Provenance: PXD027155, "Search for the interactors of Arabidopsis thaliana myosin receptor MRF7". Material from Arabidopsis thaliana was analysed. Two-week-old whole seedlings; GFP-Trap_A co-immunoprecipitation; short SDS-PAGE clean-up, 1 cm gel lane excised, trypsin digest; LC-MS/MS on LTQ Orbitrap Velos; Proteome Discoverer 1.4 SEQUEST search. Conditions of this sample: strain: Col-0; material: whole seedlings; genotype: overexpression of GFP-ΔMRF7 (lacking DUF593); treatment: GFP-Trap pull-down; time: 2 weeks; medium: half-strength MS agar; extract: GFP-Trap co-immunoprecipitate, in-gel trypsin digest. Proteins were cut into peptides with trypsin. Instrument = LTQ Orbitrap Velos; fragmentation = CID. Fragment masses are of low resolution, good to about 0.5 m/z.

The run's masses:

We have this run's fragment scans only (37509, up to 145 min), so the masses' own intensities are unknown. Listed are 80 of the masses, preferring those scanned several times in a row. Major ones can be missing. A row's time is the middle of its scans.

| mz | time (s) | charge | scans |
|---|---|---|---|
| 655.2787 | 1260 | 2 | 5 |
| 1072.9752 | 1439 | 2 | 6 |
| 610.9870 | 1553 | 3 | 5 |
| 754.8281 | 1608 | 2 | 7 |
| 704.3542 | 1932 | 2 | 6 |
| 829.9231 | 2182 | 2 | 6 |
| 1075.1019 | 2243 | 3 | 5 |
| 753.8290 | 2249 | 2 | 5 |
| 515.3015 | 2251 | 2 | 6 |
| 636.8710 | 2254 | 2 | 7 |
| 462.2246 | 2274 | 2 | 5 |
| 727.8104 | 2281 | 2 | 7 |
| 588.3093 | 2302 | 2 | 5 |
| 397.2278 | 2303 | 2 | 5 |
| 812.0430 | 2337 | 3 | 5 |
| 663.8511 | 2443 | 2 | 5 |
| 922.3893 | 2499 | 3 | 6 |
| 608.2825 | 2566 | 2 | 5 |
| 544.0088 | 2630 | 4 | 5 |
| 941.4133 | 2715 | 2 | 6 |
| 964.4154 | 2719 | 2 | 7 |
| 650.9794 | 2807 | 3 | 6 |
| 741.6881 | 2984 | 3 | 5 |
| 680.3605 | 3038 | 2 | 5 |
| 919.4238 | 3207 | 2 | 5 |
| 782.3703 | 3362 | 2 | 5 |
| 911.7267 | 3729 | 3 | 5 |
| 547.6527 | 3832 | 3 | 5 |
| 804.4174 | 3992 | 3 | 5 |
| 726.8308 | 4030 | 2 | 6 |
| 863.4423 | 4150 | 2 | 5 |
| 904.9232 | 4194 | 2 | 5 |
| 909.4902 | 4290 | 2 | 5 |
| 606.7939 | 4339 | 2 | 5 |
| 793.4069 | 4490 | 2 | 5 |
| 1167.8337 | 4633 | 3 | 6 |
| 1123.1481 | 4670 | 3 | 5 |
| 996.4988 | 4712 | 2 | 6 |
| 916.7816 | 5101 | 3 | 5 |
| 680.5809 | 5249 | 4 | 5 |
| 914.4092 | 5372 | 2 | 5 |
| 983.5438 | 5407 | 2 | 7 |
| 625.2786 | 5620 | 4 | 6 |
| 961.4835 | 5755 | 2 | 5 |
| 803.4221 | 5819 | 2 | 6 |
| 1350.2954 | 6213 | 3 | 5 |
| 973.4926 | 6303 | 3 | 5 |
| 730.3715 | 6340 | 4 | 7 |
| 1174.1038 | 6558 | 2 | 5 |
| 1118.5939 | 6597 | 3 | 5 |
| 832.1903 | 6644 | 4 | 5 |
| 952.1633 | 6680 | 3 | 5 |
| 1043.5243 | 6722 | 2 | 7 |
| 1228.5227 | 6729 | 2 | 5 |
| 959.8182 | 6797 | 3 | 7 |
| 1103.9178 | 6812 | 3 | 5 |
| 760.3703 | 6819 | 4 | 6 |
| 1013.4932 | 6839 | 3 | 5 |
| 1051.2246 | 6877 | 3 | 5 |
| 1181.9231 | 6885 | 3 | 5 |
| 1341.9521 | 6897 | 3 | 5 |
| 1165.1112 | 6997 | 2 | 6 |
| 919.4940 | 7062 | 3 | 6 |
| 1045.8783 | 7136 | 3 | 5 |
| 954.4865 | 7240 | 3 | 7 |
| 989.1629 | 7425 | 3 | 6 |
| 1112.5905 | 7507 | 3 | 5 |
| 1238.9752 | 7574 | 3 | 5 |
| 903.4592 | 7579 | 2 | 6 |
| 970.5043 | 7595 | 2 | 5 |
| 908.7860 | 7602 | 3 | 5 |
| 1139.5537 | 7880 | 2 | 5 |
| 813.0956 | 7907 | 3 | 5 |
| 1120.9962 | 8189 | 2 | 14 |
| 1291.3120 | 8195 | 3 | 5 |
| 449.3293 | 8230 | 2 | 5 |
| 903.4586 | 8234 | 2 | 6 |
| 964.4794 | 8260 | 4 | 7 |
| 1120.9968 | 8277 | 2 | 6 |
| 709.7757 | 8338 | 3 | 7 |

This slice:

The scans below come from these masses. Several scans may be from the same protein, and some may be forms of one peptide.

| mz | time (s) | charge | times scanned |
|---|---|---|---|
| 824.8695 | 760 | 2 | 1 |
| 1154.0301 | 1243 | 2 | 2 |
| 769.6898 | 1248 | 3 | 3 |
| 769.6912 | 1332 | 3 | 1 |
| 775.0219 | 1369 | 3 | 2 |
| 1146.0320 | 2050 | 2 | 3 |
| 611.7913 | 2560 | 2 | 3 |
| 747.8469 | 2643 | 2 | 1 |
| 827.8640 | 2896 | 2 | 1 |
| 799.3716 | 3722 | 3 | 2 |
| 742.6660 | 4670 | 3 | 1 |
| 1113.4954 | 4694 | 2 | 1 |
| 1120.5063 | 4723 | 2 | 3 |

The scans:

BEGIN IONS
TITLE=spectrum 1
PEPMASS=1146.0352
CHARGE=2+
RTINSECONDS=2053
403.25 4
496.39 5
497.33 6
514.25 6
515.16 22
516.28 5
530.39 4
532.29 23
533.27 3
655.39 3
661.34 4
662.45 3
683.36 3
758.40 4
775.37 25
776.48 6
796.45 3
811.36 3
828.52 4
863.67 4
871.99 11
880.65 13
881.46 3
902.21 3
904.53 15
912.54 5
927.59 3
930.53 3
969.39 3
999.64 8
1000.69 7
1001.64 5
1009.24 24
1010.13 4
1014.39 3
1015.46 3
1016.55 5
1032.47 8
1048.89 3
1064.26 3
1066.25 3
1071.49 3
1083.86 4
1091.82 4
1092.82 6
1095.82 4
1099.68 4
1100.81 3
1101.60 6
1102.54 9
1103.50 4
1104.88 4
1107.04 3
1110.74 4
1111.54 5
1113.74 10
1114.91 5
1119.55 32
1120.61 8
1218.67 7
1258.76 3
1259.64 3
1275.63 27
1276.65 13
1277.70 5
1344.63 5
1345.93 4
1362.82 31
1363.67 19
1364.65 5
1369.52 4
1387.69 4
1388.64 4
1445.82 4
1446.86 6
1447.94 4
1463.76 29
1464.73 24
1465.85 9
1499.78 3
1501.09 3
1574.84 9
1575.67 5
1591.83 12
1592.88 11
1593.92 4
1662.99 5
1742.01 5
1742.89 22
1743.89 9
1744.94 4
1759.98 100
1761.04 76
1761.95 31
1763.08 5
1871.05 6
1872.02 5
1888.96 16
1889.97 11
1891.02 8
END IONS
Candidate: C(cam)NKEPAQTSGVSQENMNLQR
Confidence in the match: 99%
Competing matches: n/a
From: GTD-binding domain-containing protein (At2g24140, A0A1P8AZT2)
Ions assigned: 530.39 is y4, 661.34 is y5, 775.37 is y6, 904.53 is y7, 1032.47 is y8, 1119.55 is y9, 1218.67 is y10, 1275.63 is y11, 1362.82 is y12, 1463.76 is y13, 1591.83 is y14, 796.45 is y14++, 1662.99 is y15, 1759.98 is y16, 880.65 is y16++, 1888.96 is y17, 1009.24 is y18++, 403.25 is b3, 532.29 is b4, 828.52 is b7, 1016.55 is b9, 1259.64 is b12, 1387.69 is b13, 758.40 is y6-NH3, 1101.60 is y9-H2O, 1102.54 is y9-NH3, 1344.63 is y12-H2O, 1445.82 is y13-H2O, 1574.84 is y14-NH3, 1742.89 is y16-NH3, 514.25 is b4-H2O, 515.16 is b4-NH3, 683.36 is b6-NH3, 811.36 is b7-NH3, 912.54 is b8-NH3, 999.64 is b9-NH3, 1499.78 is b14-NH3, 516.28 is b4-NH3 isotope, 533.27 is b4 isotope, 776.48 is y6 isotope, 1103.50 is y9-NH3 isotope, 1120.61 is y9 isotope, 1276.65 is y11 isotope, 1363.67 is y12 isotope, 1388.64 is b13 isotope, 1464.73 is y13 isotope, 1575.67 is y14-NH3 isotope, 1592.88 is y14 isotope, 1743.89 is y16-NH3 isotope, 1761.04 is y16 isotope, 1889.97 is y17 isotope

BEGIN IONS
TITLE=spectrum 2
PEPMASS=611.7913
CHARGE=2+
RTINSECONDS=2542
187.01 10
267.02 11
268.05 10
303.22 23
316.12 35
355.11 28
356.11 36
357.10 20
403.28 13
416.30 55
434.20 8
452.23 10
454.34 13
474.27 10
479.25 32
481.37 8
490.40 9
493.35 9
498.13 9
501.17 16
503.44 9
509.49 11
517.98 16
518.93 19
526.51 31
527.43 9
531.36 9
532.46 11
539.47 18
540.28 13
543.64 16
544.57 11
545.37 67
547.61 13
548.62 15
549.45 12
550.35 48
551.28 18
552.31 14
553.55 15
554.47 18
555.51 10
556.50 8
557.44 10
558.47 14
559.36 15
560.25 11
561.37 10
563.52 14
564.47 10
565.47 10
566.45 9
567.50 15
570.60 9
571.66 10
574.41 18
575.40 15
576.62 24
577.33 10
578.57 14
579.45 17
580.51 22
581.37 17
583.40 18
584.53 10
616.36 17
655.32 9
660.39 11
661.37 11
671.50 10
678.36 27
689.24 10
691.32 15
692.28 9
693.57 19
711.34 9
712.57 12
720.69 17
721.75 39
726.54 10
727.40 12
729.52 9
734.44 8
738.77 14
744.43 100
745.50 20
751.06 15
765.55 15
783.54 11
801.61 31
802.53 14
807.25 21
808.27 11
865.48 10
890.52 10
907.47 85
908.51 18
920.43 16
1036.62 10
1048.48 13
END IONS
Candidate: DAEYQAELQR
Confidence in the match: 99%
Competing matches: n/a
From: GTD-binding domain-containing protein (At2g24140, A0A1P8AZT2)
Ions assigned: 303.22 is y2, 416.30 is y3, 545.37 is y4, 616.36 is y5, 744.43 is y6, 907.47 is y7, 1036.62 is y8, 554.47 is y9++, 187.01 is b2, 316.12 is b3, 479.25 is b4, 678.36 is b6, 920.43 is b8, 1048.48 is b9, 727.40 is y6-NH3, 745.50 is y6 isotope, 908.51 is y7 isotope

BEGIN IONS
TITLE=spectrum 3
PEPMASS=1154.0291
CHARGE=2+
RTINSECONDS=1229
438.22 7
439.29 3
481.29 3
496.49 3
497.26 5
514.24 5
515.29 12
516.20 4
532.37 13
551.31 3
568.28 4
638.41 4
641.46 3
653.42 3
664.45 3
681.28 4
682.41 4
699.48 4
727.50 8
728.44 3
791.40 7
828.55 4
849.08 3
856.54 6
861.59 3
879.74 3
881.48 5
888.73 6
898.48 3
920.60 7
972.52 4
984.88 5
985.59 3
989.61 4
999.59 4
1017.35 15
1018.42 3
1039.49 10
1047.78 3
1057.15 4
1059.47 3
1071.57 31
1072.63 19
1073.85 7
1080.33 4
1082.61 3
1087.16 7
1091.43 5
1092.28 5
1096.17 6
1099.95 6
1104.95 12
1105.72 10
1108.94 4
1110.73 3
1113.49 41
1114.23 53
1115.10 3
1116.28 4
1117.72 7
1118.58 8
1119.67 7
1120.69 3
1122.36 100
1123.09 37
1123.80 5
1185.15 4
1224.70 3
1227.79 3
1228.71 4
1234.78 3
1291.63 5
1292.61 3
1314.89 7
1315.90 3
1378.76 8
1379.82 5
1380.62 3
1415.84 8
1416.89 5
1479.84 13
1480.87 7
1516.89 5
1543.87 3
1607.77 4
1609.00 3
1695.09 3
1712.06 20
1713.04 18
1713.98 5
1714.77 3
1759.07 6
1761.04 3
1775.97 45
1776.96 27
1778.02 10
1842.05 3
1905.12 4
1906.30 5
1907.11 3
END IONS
Against scan 1, the neutral mass is about 15.99 Da heavier. Shared peaks include scan 1's b4 and b7. Shifted by that mass: that scan's y6 to 791.40, y7 to 920.60, y10 to 1234.78, y11 to 1291.63, y12 to 1378.76.
Candidate: C(cam)NKEPAQTSGVSQENM(ox)NLQR
Confidence in the match: 99%
Competing matches: n/a
From: GTD-binding domain-containing protein (At2g24140, A0A1P8AZT2)
Ions assigned: 791.40 is y6, 920.60 is y7, 1234.78 is y10, 1291.63 is y11, 1378.76 is y12, 1479.84 is y13, 1775.97 is y16, 1905.12 is y17, 1017.35 is y18++, 532.37 is b4, 828.55 is b7, 1516.89 is b14, 1117.72 is y9-H2O, 1118.58 is y9-NH3, 514.24 is b4-H2O, 515.29 is b4-NH3, 682.41 is b6-H2O, 999.59 is b9-NH3, 516.20 is b4-NH3 isotope, 1119.67 is y9-NH3 isotope, 1292.61 is y11 isotope, 1379.82 is y12 isotope, 1480.87 is y13 isotope, 1776.96 is y16 isotope, 1906.30 is y17 isotope

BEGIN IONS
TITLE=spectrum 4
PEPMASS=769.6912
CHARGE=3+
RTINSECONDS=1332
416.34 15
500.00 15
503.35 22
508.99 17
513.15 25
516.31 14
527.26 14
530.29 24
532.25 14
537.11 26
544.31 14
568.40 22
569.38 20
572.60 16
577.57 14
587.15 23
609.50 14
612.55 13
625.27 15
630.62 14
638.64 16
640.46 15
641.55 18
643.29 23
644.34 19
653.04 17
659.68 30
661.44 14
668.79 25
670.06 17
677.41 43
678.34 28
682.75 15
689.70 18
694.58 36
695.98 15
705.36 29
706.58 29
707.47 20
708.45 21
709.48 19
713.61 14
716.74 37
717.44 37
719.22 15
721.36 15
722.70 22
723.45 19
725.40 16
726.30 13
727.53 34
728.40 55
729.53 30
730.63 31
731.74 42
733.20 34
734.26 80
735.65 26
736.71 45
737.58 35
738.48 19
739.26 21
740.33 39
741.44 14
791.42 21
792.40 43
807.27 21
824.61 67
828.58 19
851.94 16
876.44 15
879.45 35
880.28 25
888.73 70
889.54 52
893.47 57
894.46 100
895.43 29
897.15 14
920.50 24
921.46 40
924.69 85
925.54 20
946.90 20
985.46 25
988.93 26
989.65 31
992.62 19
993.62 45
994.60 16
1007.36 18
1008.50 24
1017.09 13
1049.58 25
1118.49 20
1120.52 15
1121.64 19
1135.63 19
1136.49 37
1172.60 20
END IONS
The same neutral mass as scan 3, at another charge, but 2 min later. Shared peaks include that scan's b4, y6, y7 and y18++.
Candidate: C(cam)NKEPAQTSGVSQENM(ox)NLQR
Confidence in the match: 99%
Competing matches: n/a
From: GTD-binding domain-containing protein (At2g24140, A0A1P8AZT2)
Ions assigned: 416.34 is y3, 530.29 is y4, 677.41 is y5, 791.42 is y6, 920.50 is y7, 1135.63 is y9, 740.33 is y13++, 888.73 is y16++, 1017.09 is y18++, 716.74 is y19+++, 532.25 is b4, 1172.60 is b11, 630.62 is b12++, 694.58 is b13++

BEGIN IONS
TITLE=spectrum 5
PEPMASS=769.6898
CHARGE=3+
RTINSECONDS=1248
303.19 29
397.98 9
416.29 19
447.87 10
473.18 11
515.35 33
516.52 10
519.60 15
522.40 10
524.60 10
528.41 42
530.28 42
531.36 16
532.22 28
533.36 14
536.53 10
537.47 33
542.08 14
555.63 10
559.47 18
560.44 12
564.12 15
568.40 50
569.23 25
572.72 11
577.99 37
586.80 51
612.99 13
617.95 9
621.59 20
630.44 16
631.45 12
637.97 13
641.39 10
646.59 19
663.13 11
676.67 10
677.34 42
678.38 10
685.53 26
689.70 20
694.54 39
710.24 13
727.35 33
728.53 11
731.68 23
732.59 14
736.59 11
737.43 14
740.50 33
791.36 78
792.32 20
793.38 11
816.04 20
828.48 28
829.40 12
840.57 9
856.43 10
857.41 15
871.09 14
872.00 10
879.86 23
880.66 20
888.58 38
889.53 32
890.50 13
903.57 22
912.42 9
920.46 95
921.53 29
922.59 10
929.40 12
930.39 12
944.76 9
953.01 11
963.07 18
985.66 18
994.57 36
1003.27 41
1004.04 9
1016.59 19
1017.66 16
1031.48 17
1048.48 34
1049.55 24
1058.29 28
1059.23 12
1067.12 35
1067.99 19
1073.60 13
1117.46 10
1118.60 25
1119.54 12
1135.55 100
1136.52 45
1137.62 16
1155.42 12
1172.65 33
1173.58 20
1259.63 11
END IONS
Same neutral mass as scan 3, at another charge and at about the same time. The peaks in common include scan 3's b4, y6 and y7.
Candidate: C(cam)NKEPAQTSGVSQENM(ox)NLQR
Confidence in the match: 99%
Competing matches: n/a
From: GTD-binding domain-containing protein (At2g24140, A0A1P8AZT2)
Ions assigned: 303.19 is y2, 416.29 is y3, 530.28 is y4, 677.34 is y5, 791.36 is y6, 920.46 is y7, 1048.48 is y8, 1135.55 is y9, 568.40 is y9++, 617.95 is y10++, 646.59 is y11++, 740.50 is y13++, 888.58 is y16++, 953.01 is y17++, 532.22 is b4, 929.40 is b8, 537.47 is b10++, 1172.65 is b11, 586.80 is b11++, 1259.63 is b12, 630.44 is b12++, 694.54 is b13++, 816.04 is b15++, 1003.27 is b18++, 1067.12 is b19++, 1031.48 is y8-NH3, 912.42 is b8-NH3, 528.41 is b10-H2O++, 531.36 is y4 isotope, 678.38 is y5 isotope, 792.32 is y6 isotope, 921.53 is y7 isotope, 1049.55 is y8 isotope, 1136.52 is y9 isotope, 1173.58 is b11 isotope

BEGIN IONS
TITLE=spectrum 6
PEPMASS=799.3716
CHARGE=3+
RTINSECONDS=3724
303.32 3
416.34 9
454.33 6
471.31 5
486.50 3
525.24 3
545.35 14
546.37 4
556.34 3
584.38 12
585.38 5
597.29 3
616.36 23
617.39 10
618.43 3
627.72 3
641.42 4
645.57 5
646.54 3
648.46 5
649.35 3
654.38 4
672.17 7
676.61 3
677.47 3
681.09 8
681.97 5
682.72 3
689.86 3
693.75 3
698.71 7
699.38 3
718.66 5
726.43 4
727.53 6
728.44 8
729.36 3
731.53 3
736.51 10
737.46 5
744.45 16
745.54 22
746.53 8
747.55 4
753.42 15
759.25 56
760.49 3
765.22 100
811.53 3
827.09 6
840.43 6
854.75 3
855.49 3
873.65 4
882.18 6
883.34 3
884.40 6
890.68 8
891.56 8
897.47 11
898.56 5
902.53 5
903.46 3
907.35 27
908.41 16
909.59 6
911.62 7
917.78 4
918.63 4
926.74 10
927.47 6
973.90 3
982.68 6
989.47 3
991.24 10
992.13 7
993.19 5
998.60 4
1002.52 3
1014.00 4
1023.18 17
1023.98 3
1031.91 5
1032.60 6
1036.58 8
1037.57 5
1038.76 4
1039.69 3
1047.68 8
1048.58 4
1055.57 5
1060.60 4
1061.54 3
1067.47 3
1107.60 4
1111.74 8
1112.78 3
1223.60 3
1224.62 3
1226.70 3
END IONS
Against scan 2, this peptide measures about 1173.52 Da heavier. Recurring here: that scan's y2, y3, y4, y5, y6 and y8.
Candidate: RDQALGSC(pam)SANDAEYQAELQR
Confidence in the match: 90%
Competing matches: n/a
From: GTD-binding domain-containing protein (At2g24140, A0A1P8AZT2)
Ions assigned: 303.32 is y2, 416.34 is y3, 545.35 is y4, 616.36 is y5, 744.45 is y6, 1036.58 is y8, 1107.60 is y9, 471.31 is b4, 584.38 is b5, 641.42 is b6, 728.44 is b7, 902.53 is b8, 989.47 is b9, 1060.60 is b10, 681.09 is b13++, 745.54 is b14++, 926.74 is b17++, 991.24 is b18++, 726.43 is y6-H2O, 736.51 is b14-H2O++, 907.35 is y16++ or y7, 1111.74 is b20++ or y20-H2O++, 546.37 is y4 isotope, 585.38 is b5 isotope, 617.39 is y5 isotope, 729.36 is b7 isotope, 903.46 is b8 isotope, 1037.57 is y8 isotope, 1061.54 is b10 isotope

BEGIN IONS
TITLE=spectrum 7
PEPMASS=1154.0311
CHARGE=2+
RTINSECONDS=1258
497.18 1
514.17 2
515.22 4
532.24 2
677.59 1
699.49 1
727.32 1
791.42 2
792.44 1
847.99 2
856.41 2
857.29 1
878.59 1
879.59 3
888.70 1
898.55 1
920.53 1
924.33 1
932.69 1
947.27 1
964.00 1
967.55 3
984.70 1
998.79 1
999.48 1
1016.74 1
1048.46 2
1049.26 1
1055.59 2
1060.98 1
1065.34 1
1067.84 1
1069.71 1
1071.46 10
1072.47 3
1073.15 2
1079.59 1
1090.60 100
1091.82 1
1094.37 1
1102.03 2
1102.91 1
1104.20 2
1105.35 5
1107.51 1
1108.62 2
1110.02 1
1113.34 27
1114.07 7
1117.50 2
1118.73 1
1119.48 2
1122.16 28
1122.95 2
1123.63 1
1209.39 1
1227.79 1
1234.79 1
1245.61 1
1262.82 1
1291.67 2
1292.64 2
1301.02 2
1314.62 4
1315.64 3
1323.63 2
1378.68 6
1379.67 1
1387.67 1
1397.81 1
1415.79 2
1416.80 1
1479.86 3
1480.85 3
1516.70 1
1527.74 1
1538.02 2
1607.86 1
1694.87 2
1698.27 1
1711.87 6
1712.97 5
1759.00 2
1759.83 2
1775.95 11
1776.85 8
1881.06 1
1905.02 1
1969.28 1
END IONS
The same neutral mass as scan 5, at another charge and at about the same time. The peaks in common include scan 5's b4, y6 and y8.
Candidate: C(cam)NKEPAQTSGVSQENM(ox)NLQR
Confidence in the match: 90%
Competing matches: n/a
From: GTD-binding domain-containing protein (At2g24140, A0A1P8AZT2)
Ions assigned: 791.42 is y6, 1048.46 is y8, 1291.67 is y11, 1378.68 is y12, 1479.86 is y13, 1775.95 is y16, 532.24 is b4, 1117.50 is y9-H2O, 879.59 is y16-H2O++, 515.22 is b4-NH3, 792.44 is y6 isotope, 1379.67 is y12 isotope, 1480.85 is y13 isotope, 1776.85 is y16 isotope

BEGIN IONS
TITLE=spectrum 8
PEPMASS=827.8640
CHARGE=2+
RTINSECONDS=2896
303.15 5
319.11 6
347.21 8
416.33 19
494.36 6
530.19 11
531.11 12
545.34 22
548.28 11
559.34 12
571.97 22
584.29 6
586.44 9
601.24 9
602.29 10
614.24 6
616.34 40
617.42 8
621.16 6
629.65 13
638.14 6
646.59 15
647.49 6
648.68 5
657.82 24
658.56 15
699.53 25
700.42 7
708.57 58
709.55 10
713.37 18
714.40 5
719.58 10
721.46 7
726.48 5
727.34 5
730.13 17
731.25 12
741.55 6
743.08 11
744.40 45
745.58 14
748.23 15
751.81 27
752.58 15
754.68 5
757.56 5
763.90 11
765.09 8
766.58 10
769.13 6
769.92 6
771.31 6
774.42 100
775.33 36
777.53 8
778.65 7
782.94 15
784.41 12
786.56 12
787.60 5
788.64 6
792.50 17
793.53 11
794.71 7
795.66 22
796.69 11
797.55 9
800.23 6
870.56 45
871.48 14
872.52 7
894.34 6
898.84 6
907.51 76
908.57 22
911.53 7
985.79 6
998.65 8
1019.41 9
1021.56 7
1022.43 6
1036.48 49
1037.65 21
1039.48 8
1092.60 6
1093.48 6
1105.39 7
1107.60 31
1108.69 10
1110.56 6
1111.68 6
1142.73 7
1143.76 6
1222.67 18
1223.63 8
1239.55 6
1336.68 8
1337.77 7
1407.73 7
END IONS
Against scan 2, the neutral mass is about 432.15 Da heavier. The peaks in common include that scan's y2, y3, y4, y5, y6, y7 and y8. Moved by the same mass: scan 2's b3 to 748.23 (b7 here), b6 to 1110.56 (b10 here).
Candidate: C(cam)SANDAEYQAELQR
Confidence in the match: 99%
Competing matches: n/a
From: GTD-binding domain-containing protein (At2g24140, A0A1P8AZT2)
Ions assigned: 303.15 is y2, 416.33 is y3, 545.34 is y4, 616.34 is y5, 744.40 is y6, 907.51 is y7, 1036.48 is y8, 1107.60 is y9, 1222.67 is y10, 1336.68 is y11, 1407.73 is y12, 319.11 is b3, 548.28 is b5, 748.23 is b7, 1039.48 is b9, 1110.56 is b10, 1239.55 is b11, 726.48 is y6-H2O, 530.19 is b5-H2O, 531.11 is b5-NH3, 601.24 is b6-H2O, 602.29 is b6-NH3, 894.34 is b8-NH3, 1093.48 is b10-NH3, 617.42 is y5 isotope, 745.58 is y6 isotope, 908.57 is y7 isotope, 1037.65 is y8 isotope, 1108.69 is y9 isotope, 1223.63 is y10 isotope, 1337.77 is y11 isotope

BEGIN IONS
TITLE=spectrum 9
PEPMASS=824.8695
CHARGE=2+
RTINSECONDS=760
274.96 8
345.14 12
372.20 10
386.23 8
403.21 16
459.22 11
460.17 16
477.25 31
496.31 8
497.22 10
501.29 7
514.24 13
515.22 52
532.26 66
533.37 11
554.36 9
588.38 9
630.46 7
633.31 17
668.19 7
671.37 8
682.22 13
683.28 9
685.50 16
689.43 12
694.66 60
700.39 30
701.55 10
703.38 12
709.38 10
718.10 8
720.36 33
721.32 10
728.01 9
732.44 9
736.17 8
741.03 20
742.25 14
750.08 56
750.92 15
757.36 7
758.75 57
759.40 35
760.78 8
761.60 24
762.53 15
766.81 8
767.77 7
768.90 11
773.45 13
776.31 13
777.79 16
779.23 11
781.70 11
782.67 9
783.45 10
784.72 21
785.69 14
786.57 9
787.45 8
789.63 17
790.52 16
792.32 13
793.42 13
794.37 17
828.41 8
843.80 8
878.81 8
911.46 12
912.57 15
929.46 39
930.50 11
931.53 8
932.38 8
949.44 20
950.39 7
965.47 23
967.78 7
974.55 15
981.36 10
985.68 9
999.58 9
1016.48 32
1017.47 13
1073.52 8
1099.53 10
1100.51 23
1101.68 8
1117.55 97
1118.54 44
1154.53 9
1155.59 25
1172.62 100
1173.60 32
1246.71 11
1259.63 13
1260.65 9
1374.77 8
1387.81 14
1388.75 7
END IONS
Compared with scan 1, the neutral mass is about 642.33 Da lighter. Recurring here: scan 1's b3, b4, b7, b9, b12 and b13. Shifted by that mass: that scan's y9 to 477.25 (y4 here), y11 to 633.31 (y6 here), y12 to 720.36 (y7 here), y14 to 949.44 (y9 here), y16 to 1117.55 (y11 here).
Candidate: C(cam)NKEPAQTSGVSQEN
Confidence in the match: 99%
Competing matches: n/a
From: GTD-binding domain-containing protein (At2g24140, A0A1P8AZT2)
Ions assigned: 477.25 is y4, 633.31 is y6, 720.36 is y7, 949.44 is y9, 1117.55 is y11, 1246.71 is y12, 1374.77 is y13, 403.21 is b3, 532.26 is b4, 700.39 is b6, 828.41 is b7, 929.46 is b8, 1016.48 is b9, 1073.52 is b10, 1172.62 is b11, 1259.63 is b12, 630.46 is b12++, 1387.81 is b13, 694.66 is b13++, 372.20 is y3-H2O, 459.22 is y4-H2O, 460.17 is y4-NH3, 1099.53 is y11-H2O, 1100.51 is y11-NH3, 386.23 is b3-NH3, 514.24 is b4-H2O, 515.22 is b4-NH3, 911.46 is b8-H2O, 1154.53 is b11-H2O, 1155.59 is b11-NH3, 533.37 is b4 isotope, 701.55 is b6 isotope, 721.32 is y7 isotope, 930.50 is b8 isotope, 950.39 is y9 isotope, 1017.47 is b9 isotope, 1101.68 is y11-NH3 isotope, 1118.54 is y11 isotope, 1173.60 is b11 isotope, 1260.65 is b12 isotope, 1388.75 is b13 isotope

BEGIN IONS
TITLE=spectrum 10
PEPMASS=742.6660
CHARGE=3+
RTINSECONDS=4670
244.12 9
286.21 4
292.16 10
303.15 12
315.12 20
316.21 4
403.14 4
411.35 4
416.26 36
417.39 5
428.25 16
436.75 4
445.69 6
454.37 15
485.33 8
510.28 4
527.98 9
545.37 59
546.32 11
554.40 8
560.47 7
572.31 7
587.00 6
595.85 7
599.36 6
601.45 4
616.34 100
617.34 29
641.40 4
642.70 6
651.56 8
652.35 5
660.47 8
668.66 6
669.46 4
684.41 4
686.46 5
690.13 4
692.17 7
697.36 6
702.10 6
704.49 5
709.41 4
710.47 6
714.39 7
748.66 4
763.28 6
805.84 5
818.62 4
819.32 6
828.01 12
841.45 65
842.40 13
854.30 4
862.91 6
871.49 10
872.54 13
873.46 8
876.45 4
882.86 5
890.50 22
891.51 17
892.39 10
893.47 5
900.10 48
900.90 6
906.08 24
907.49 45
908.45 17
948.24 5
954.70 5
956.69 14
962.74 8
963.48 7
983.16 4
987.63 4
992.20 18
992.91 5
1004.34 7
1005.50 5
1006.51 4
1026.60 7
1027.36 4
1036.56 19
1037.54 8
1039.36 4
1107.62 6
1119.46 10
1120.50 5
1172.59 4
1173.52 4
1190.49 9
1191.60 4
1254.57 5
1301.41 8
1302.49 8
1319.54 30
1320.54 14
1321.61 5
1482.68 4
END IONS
Relative to scan 8, this peptide measures about 571.26 Da heavier. Recurring here: that scan's y2, y3, y4, y5, y7, y8 and y9. Shifted by that mass: scan 8's b5 to 1119.46 (b11 here), b7 to 1319.54 (b13 here).
Candidate: DQALGSC(cam)SANDAEYQAELQR
Confidence in the match: 99%
Competing matches: n/a
From: GTD-binding domain-containing protein (At2g24140, A0A1P8AZT2)
Ions assigned: 303.15 is y2, 416.26 is y3, 545.37 is y4, 616.34 is y5, 907.49 is y7, 454.37 is y7++, 1036.56 is y8, 1107.62 is y9, 704.49 is y12++, 828.01 is y14++, 871.49 is y15++, 900.10 is y16++, 956.69 is y17++, 992.20 is y18++, 244.12 is b2, 315.12 is b3, 428.25 is b4, 485.33 is b5, 572.31 is b6, 819.32 is b8, 1004.34 is b10, 1119.46 is b11, 1190.49 is b12, 595.85 is b12++, 1319.54 is b13, 1482.68 is b14, 805.84 is b15++, 841.45 is b16++, 906.08 is b17++, 962.74 is b18++, 1026.60 is b19++, 286.21 is y2-NH3, 599.36 is y5-NH3, 714.39 is b7-H2O, 651.56 is b13-H2O++, 890.50 is y7-NH3 or b9, 417.39 is y3 isotope, 546.32 is y4 isotope, 617.34 is y5 isotope, 908.45 is y7 isotope, 1005.50 is b10 isotope, 1037.54 is y8 isotope, 1120.50 is b11 isotope, 1191.60 is b12 isotope, 1320.54 is b13 isotope

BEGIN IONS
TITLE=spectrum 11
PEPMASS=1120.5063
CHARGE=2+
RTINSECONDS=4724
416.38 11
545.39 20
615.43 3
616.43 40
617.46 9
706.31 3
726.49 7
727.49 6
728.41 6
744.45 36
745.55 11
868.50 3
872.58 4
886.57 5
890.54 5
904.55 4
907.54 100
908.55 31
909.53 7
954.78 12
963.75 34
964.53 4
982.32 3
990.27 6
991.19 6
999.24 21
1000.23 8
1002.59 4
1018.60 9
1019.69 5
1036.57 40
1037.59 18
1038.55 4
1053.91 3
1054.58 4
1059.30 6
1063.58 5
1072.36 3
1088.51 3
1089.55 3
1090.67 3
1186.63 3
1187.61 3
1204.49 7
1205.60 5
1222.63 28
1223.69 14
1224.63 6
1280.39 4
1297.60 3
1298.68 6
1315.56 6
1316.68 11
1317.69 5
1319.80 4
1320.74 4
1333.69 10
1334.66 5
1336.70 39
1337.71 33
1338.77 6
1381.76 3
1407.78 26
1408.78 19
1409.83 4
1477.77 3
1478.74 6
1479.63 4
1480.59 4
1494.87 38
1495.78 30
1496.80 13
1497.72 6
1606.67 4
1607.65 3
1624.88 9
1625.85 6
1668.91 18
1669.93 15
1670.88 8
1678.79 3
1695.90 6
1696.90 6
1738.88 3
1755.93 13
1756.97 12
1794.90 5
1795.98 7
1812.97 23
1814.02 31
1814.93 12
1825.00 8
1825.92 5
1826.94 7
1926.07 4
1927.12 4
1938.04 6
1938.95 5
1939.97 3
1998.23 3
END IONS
Compared with scan 10, this peptide measures about 14.02 Da heavier. The peaks in common include that scan's y3, y4, y5, y7 and y8. Moved by the same mass, divided by the ion's charge: scan 10's b12 to 1204.49, b13 to 1333.69, y17++ to 963.75, y18++ to 999.24.
Candidate: DQALGSC(pam)SANDAEYQAELQR
Confidence in the match: 90%
Competing matches: n/a
From: GTD-binding domain-containing protein (At2g24140, A0A1P8AZT2)
Ions assigned: 416.38 is y3, 545.39 is y4, 616.43 is y5, 744.45 is y6, 907.54 is y7, 1036.57 is y8, 1222.63 is y10, 1336.70 is y11, 1407.78 is y12, 1494.87 is y13, 1668.91 is y14, 1755.93 is y15, 1812.97 is y16, 1926.07 is y17, 963.75 is y17++, 999.24 is y18++, 904.55 is b9, 1204.49 is b12, 1333.69 is b13, 1624.88 is b15, 1695.90 is b16, 1825.00 is b17, 1938.04 is b18, 726.49 is y6-H2O, 890.54 is y7-NH3, 1089.55 is y9-H2O, 1090.67 is y9-NH3, 1477.77 is y13-NH3, 1738.88 is y15-NH3, 1794.90 is y16-H2O, 954.78 is y17-H2O++, 886.57 is b9-H2O, 1186.63 is b12-H2O, 1315.56 is b13-H2O, 1316.68 is b13-NH3, 1478.74 is b14-H2O, 1606.67 is b15-H2O, 1678.79 is b16-NH3, 1018.60 is b10 or y8-H2O, 617.46 is y5 isotope, 745.55 is y6 isotope, 908.55 is y7 isotope, 1037.59 is y8 isotope, 1223.69 is y10 isotope, 1317.69 is b13-NH3 isotope, 1334.66 is b13 isotope, 1337.71 is y11 isotope, 1408.78 is y12 isotope, 1495.78 is y13 isotope, 1625.85 is b15 isotope, 1669.93 is y14 isotope, 1696.90 is b16 isotope, 1756.97 is y15 isotope, 1814.02 is y16 isotope, 1825.92 is b17 isotope, 1927.12 is y17 isotope, 1938.95 is b18 isotope

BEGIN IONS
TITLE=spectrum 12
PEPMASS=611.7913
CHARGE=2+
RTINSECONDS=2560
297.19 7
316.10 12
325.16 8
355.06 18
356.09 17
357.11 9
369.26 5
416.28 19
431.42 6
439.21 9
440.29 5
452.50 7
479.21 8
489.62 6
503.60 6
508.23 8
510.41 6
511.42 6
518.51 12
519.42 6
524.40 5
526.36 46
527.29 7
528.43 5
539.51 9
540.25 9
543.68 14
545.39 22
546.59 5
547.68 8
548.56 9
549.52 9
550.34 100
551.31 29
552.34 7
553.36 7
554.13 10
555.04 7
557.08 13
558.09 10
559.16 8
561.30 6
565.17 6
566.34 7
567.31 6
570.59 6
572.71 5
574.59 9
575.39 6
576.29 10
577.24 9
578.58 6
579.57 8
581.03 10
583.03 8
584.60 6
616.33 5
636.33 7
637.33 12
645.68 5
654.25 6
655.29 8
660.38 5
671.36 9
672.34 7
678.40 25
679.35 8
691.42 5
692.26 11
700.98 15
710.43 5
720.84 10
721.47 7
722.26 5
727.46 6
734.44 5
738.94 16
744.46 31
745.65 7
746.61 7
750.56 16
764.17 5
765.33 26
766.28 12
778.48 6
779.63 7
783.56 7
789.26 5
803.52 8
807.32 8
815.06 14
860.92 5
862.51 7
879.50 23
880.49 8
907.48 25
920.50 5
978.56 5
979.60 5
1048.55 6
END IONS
Same precursor as scan 2 and at about the same time. Shared peaks include that scan's b6, b8, b9, y3, y4, y5, y6 and y7.
Candidate: DAEYQAELQR
Confidence in the match: 99%
Competing matches: n/a
From: GTD-binding domain-containing protein (At2g24140, A0A1P8AZT2)
Ions assigned: 416.28 is y3, 545.39 is y4, 616.33 is y5, 744.46 is y6, 907.48 is y7, 316.10 is b3, 479.21 is b4, 678.40 is b6, 807.32 is b7, 920.50 is b8, 1048.55 is b9, 660.38 is b6-H2O, 789.26 is b7-H2O, 679.35 is b6 isotope, 745.65 is y6 isotope

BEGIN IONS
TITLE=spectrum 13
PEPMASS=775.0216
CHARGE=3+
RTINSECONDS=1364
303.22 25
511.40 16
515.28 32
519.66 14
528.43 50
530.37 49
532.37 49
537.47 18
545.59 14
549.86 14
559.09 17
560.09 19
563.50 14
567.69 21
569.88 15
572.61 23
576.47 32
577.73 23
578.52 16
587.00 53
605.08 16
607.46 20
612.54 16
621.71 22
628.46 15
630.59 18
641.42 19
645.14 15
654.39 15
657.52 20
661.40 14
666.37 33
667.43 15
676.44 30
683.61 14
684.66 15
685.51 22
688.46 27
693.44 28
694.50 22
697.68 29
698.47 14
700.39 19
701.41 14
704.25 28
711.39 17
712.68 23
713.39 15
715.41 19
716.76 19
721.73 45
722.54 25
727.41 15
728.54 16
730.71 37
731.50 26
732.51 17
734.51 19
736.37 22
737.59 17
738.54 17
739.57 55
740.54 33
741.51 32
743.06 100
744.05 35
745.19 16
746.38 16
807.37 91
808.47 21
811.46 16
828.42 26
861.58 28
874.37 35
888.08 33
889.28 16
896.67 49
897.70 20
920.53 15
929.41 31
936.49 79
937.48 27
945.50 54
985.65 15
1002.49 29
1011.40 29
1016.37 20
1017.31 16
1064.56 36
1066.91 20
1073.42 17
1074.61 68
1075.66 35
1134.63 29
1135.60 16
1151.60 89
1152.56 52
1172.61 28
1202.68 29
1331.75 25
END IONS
Relative to scan 1, this peptide measures about 31.99 Da heavier. The peaks in common include that scan's b4, b7 and y4. Shifted by that mass: scan 1's y5 to 693.44, y6 to 807.37, y7 to 936.49, y8 to 1064.56, y9 to 1151.60.
Candidate: C(cam)NKEPAQTSGVSQENM(diox)NLQR
Confidence in the match: 90%
Competing matches: n/a
From: GTD-binding domain-containing protein (At2g24140, A0A1P8AZT2)
Ions assigned: 303.22 is y2, 530.37 is y4, 693.44 is y5, 807.37 is y6, 936.49 is y7, 1064.56 is y8, 1151.60 is y9, 576.47 is y9++, 654.39 is y11++, 896.67 is y16++, 721.73 is y19+++, 532.37 is b4, 700.39 is b6, 828.42 is b7, 929.41 is b8, 537.47 is b10++, 1172.61 is b11, 587.00 is b11++, 630.59 is b12++, 515.28 is b4-NH3, 528.43 is b10-H2O++, 685.51 is b13-H2O++, 945.50 is b17-H2O++, 808.47 is y6 isotope, 937.48 is y7 isotope, 1152.56 is y9 isotope

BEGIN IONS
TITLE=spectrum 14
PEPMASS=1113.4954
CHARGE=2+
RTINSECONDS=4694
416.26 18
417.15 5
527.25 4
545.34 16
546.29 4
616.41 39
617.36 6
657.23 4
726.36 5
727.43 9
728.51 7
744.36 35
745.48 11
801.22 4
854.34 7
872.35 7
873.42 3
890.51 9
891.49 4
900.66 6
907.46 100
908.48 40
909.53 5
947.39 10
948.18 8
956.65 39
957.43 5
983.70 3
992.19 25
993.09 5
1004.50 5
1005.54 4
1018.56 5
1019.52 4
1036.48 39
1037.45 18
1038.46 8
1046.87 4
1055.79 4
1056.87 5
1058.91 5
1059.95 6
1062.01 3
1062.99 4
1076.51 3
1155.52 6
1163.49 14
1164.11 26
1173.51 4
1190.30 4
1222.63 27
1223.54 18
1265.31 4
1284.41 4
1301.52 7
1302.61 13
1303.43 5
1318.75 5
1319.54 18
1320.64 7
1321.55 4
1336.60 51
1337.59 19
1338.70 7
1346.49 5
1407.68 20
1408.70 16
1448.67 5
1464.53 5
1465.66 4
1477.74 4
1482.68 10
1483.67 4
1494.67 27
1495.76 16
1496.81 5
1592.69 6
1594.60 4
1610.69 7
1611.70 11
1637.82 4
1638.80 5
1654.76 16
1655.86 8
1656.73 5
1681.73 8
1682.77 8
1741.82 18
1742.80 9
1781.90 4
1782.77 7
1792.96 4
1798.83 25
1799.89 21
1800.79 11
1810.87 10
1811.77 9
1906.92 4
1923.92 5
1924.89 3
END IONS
Same neutral mass as scan 10, at another charge and at about the same time. Recurring here: scan 10's b14, y3, y4, y5, y7, y8, y17++ and y18++.
Candidate: DQALGSC(cam)SANDAEYQAELQR
Confidence in the match: 99%
Competing matches: n/a
From: GTD-binding domain-containing protein (At2g24140, A0A1P8AZT2)
Ions assigned: 416.26 is y3, 545.34 is y4, 616.41 is y5, 744.36 is y6, 907.46 is y7, 1036.48 is y8, 1222.63 is y10, 1336.60 is y11, 1407.68 is y12, 1494.67 is y13, 1654.76 is y14, 1741.82 is y15, 1798.83 is y16, 956.65 is y17++, 992.19 is y18++, 1004.50 is b10, 1319.54 is b13, 1482.68 is b14, 1610.69 is b15, 1681.73 is b16, 1810.87 is b17, 1923.92 is b18, 527.25 is y4-H2O, 726.36 is y6-H2O, 727.43 is y6-NH3, 1018.56 is y8-H2O, 1477.74 is y13-NH3, 872.35 is b9-H2O, 1173.51 is b12-NH3, 1301.52 is b13-H2O, 1302.61 is b13-NH3, 1464.53 is b14-H2O, 1592.69 is b15-H2O, 1782.77 is a17, 890.51 is b9 or y7-NH3, 417.15 is y3 isotope, 546.29 is y4 isotope, 617.36 is y5 isotope, 745.48 is y6 isotope, 908.48 is y7 isotope, 1005.54 is b10 isotope, 1037.45 is y8 isotope, 1223.54 is y10 isotope, 1303.43 is b13-NH3 isotope, 1320.64 is b13 isotope, 1337.59 is y11 isotope, 1408.70 is y12 isotope, 1483.67 is b14 isotope, 1495.76 is y13 isotope, 1655.86 is y14 isotope, 1682.77 is b16 isotope, 1742.80 is y15 isotope, 1799.89 is y16 isotope, 1811.77 is b17 isotope, 1924.89 is b18 isotope

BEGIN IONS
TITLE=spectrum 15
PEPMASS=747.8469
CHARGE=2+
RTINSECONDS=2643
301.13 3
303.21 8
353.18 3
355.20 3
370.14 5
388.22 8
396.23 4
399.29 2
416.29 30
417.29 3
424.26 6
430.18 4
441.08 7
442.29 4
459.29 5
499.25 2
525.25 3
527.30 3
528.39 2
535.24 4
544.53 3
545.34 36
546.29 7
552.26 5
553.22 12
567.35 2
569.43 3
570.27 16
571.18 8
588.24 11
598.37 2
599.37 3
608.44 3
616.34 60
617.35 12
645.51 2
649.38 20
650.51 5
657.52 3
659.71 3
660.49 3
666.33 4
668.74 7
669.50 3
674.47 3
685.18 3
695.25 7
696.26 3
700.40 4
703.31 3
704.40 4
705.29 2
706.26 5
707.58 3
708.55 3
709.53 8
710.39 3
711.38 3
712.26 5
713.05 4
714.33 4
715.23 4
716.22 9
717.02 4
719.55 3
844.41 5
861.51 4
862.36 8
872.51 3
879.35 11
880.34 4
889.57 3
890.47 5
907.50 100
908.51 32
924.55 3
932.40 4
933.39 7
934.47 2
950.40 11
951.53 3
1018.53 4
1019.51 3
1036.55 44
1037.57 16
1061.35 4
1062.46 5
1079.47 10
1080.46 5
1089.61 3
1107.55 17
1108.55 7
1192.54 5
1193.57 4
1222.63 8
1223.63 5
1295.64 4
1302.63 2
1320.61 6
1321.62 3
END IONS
Relative to scan 8, the neutral mass is about 160.03 Da lighter. Shared peaks include scan 8's y2, y3, y4, y5, y7, y8, y9 and y10. Shifted by that mass: scan 8's b5 to 388.22 (b4 here), b7 to 588.24 (b6 here), b9 to 879.35 (b8 here), b10 to 950.40 (b9 here), b11 to 1079.47 (b10 here).
Candidate: SANDAEYQAELQR
Confidence in the match: 99%
Competing matches: n/a
From: GTD-binding domain-containing protein (At2g24140, A0A1P8AZT2)
Ions assigned: 303.21 is y2, 416.29 is y3, 545.34 is y4, 616.34 is y5, 907.50 is y7, 1036.55 is y8, 1107.55 is y9, 1222.63 is y10, 388.22 is b4, 459.29 is b5, 588.24 is b6, 879.35 is b8, 950.40 is b9, 1079.47 is b10, 1192.54 is b11, 1320.61 is b12, 399.29 is y3-NH3, 527.30 is y4-H2O, 598.37 is y5-H2O, 599.37 is y5-NH3, 889.57 is y7-H2O, 890.47 is y7-NH3, 1018.53 is y8-H2O, 1089.61 is y9-H2O, 370.14 is b4-H2O, 570.27 is b6-H2O, 862.36 is b8-NH3, 932.40 is b9-H2O, 933.39 is b9-NH3, 1061.35 is b10-H2O, 1062.46 is b10-NH3, 1302.63 is b12-H2O, 417.29 is y3 isotope, 546.29 is y4 isotope, 617.35 is y5 isotope, 880.34 is b8 isotope, 908.51 is y7 isotope, 934.47 is b9-NH3 isotope, 951.53 is b9 isotope, 1037.57 is y8 isotope, 1080.46 is b10 isotope, 1108.55 is y9 isotope, 1223.63 is y10 isotope, 1321.62 is b12 isotope

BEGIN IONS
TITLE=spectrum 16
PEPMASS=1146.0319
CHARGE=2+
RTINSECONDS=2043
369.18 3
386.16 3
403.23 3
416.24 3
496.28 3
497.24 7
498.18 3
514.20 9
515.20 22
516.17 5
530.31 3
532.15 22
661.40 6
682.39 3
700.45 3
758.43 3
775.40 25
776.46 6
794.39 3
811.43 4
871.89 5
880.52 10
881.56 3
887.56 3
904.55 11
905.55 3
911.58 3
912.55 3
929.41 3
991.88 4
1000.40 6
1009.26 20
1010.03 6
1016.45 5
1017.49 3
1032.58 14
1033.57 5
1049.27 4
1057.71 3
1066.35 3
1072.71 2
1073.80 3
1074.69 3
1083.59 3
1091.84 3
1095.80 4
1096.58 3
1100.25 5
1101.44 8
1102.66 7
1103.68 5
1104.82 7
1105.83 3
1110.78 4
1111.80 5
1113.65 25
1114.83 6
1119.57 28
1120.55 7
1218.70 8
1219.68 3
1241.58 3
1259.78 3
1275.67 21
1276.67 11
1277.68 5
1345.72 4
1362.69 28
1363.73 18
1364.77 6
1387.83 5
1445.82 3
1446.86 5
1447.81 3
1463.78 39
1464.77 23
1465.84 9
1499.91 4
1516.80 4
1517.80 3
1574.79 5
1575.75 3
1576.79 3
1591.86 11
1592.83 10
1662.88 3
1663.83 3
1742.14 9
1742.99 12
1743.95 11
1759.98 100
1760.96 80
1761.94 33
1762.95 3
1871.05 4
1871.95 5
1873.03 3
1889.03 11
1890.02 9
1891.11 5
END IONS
The same precursor as scan 1 and at about the same time. Recurring here: that scan's y12, y13, y14, y15, y16, y16++, y17 and y18++.
Candidate: C(cam)NKEPAQTSGVSQENMNLQR
Confidence in the match: 99%
Competing matches: n/a
From: GTD-binding domain-containing protein (At2g24140, A0A1P8AZT2)
Ions assigned: 416.24 is y3, 530.31 is y4, 661.40 is y5, 775.40 is y6, 904.55 is y7, 1032.58 is y8, 1119.57 is y9, 1218.70 is y10, 1275.67 is y11, 1362.69 is y12, 1463.78 is y13, 1591.86 is y14, 1662.88 is y15, 1759.98 is y16, 880.52 is y16++, 1889.03 is y17, 1009.26 is y18++, 403.23 is b3, 532.15 is b4, 700.45 is b6, 929.41 is b8, 1016.45 is b9, 1259.78 is b12, 1387.83 is b13, 1516.80 is b14, 758.43 is y6-NH3, 887.56 is y7-NH3, 1345.72 is y12-NH3, 1445.82 is y13-H2O, 1574.79 is y14-NH3, 1742.99 is y16-NH3, 1871.05 is y17-H2O, 1871.95 is y17-NH3, 386.16 is b3-NH3, 514.20 is b4-H2O, 515.20 is b4-NH3, 682.39 is b6-H2O, 811.43 is b7-NH3, 911.58 is b8-H2O, 912.55 is b8-NH3, 1241.58 is b12-H2O, 516.17 is b4-NH3 isotope, 776.46 is y6 isotope, 905.55 is y7 isotope, 1017.49 is b9 isotope, 1033.57 is y8 isotope, 1120.55 is y9 isotope, 1219.68 is y10 isotope, 1276.67 is y11 isotope, 1363.73 is y12 isotope, 1464.77 is y13 isotope, 1517.80 is b14 isotope, 1575.75 is y14-NH3 isotope, 1592.83 is y14 isotope, 1663.83 is y15 isotope, 1743.95 is y16-NH3 isotope, 1760.96 is y16 isotope, 1873.03 is y17-NH3 isotope, 1890.02 is y17 isotope

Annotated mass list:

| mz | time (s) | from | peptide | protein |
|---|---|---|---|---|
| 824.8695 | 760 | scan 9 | C(cam)NKEPAQTSGVSQEN | GTD-binding domain-containing protein (A0A1P8AZT2) |
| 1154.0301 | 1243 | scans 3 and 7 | C(cam)NKEPAQTSGVSQENM(ox)NLQR | GTD-binding domain-containing protein (A0A1P8AZT2) |
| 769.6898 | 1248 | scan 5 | C(cam)NKEPAQTSGVSQENM(ox)NLQR | GTD-binding domain-containing protein (A0A1P8AZT2) |
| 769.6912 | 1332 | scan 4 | C(cam)NKEPAQTSGVSQENM(ox)NLQR | GTD-binding domain-containing protein (A0A1P8AZT2) |
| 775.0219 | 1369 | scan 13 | C(cam)NKEPAQTSGVSQENM(diox)NLQR | GTD-binding domain-containing protein (A0A1P8AZT2) |
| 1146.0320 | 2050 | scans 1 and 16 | C(cam)NKEPAQTSGVSQENMNLQR | GTD-binding domain-containing protein (A0A1P8AZT2) |
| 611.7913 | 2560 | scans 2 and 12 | DAEYQAELQR | GTD-binding domain-containing protein (A0A1P8AZT2) |
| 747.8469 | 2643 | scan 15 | SANDAEYQAELQR | GTD-binding domain-containing protein (A0A1P8AZT2) |
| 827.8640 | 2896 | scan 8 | C(cam)SANDAEYQAELQR | GTD-binding domain-containing protein (A0A1P8AZT2) |
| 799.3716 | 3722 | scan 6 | RDQALGSC(pam)SANDAEYQAELQR | GTD-binding domain-containing protein (A0A1P8AZT2) |
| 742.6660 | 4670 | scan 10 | DQALGSC(cam)SANDAEYQAELQR | GTD-binding domain-containing protein (A0A1P8AZT2) |
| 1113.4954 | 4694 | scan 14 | DQALGSC(cam)SANDAEYQAELQR | GTD-binding domain-containing protein (A0A1P8AZT2) |
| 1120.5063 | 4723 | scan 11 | DQALGSC(pam)SANDAEYQAELQR | GTD-binding domain-containing protein (A0A1P8AZT2) |

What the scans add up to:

- Scans 1, 2, 3, 4, 5, 6, 7, 8, 9, 10, 11, 12, 13, 14, 15 and 16: 7 peptides of GTD-binding domain-containing protein (At2g24140, A0A1P8AZT2). These scans cover residues 240-260 and 273-292 of its 324 residues.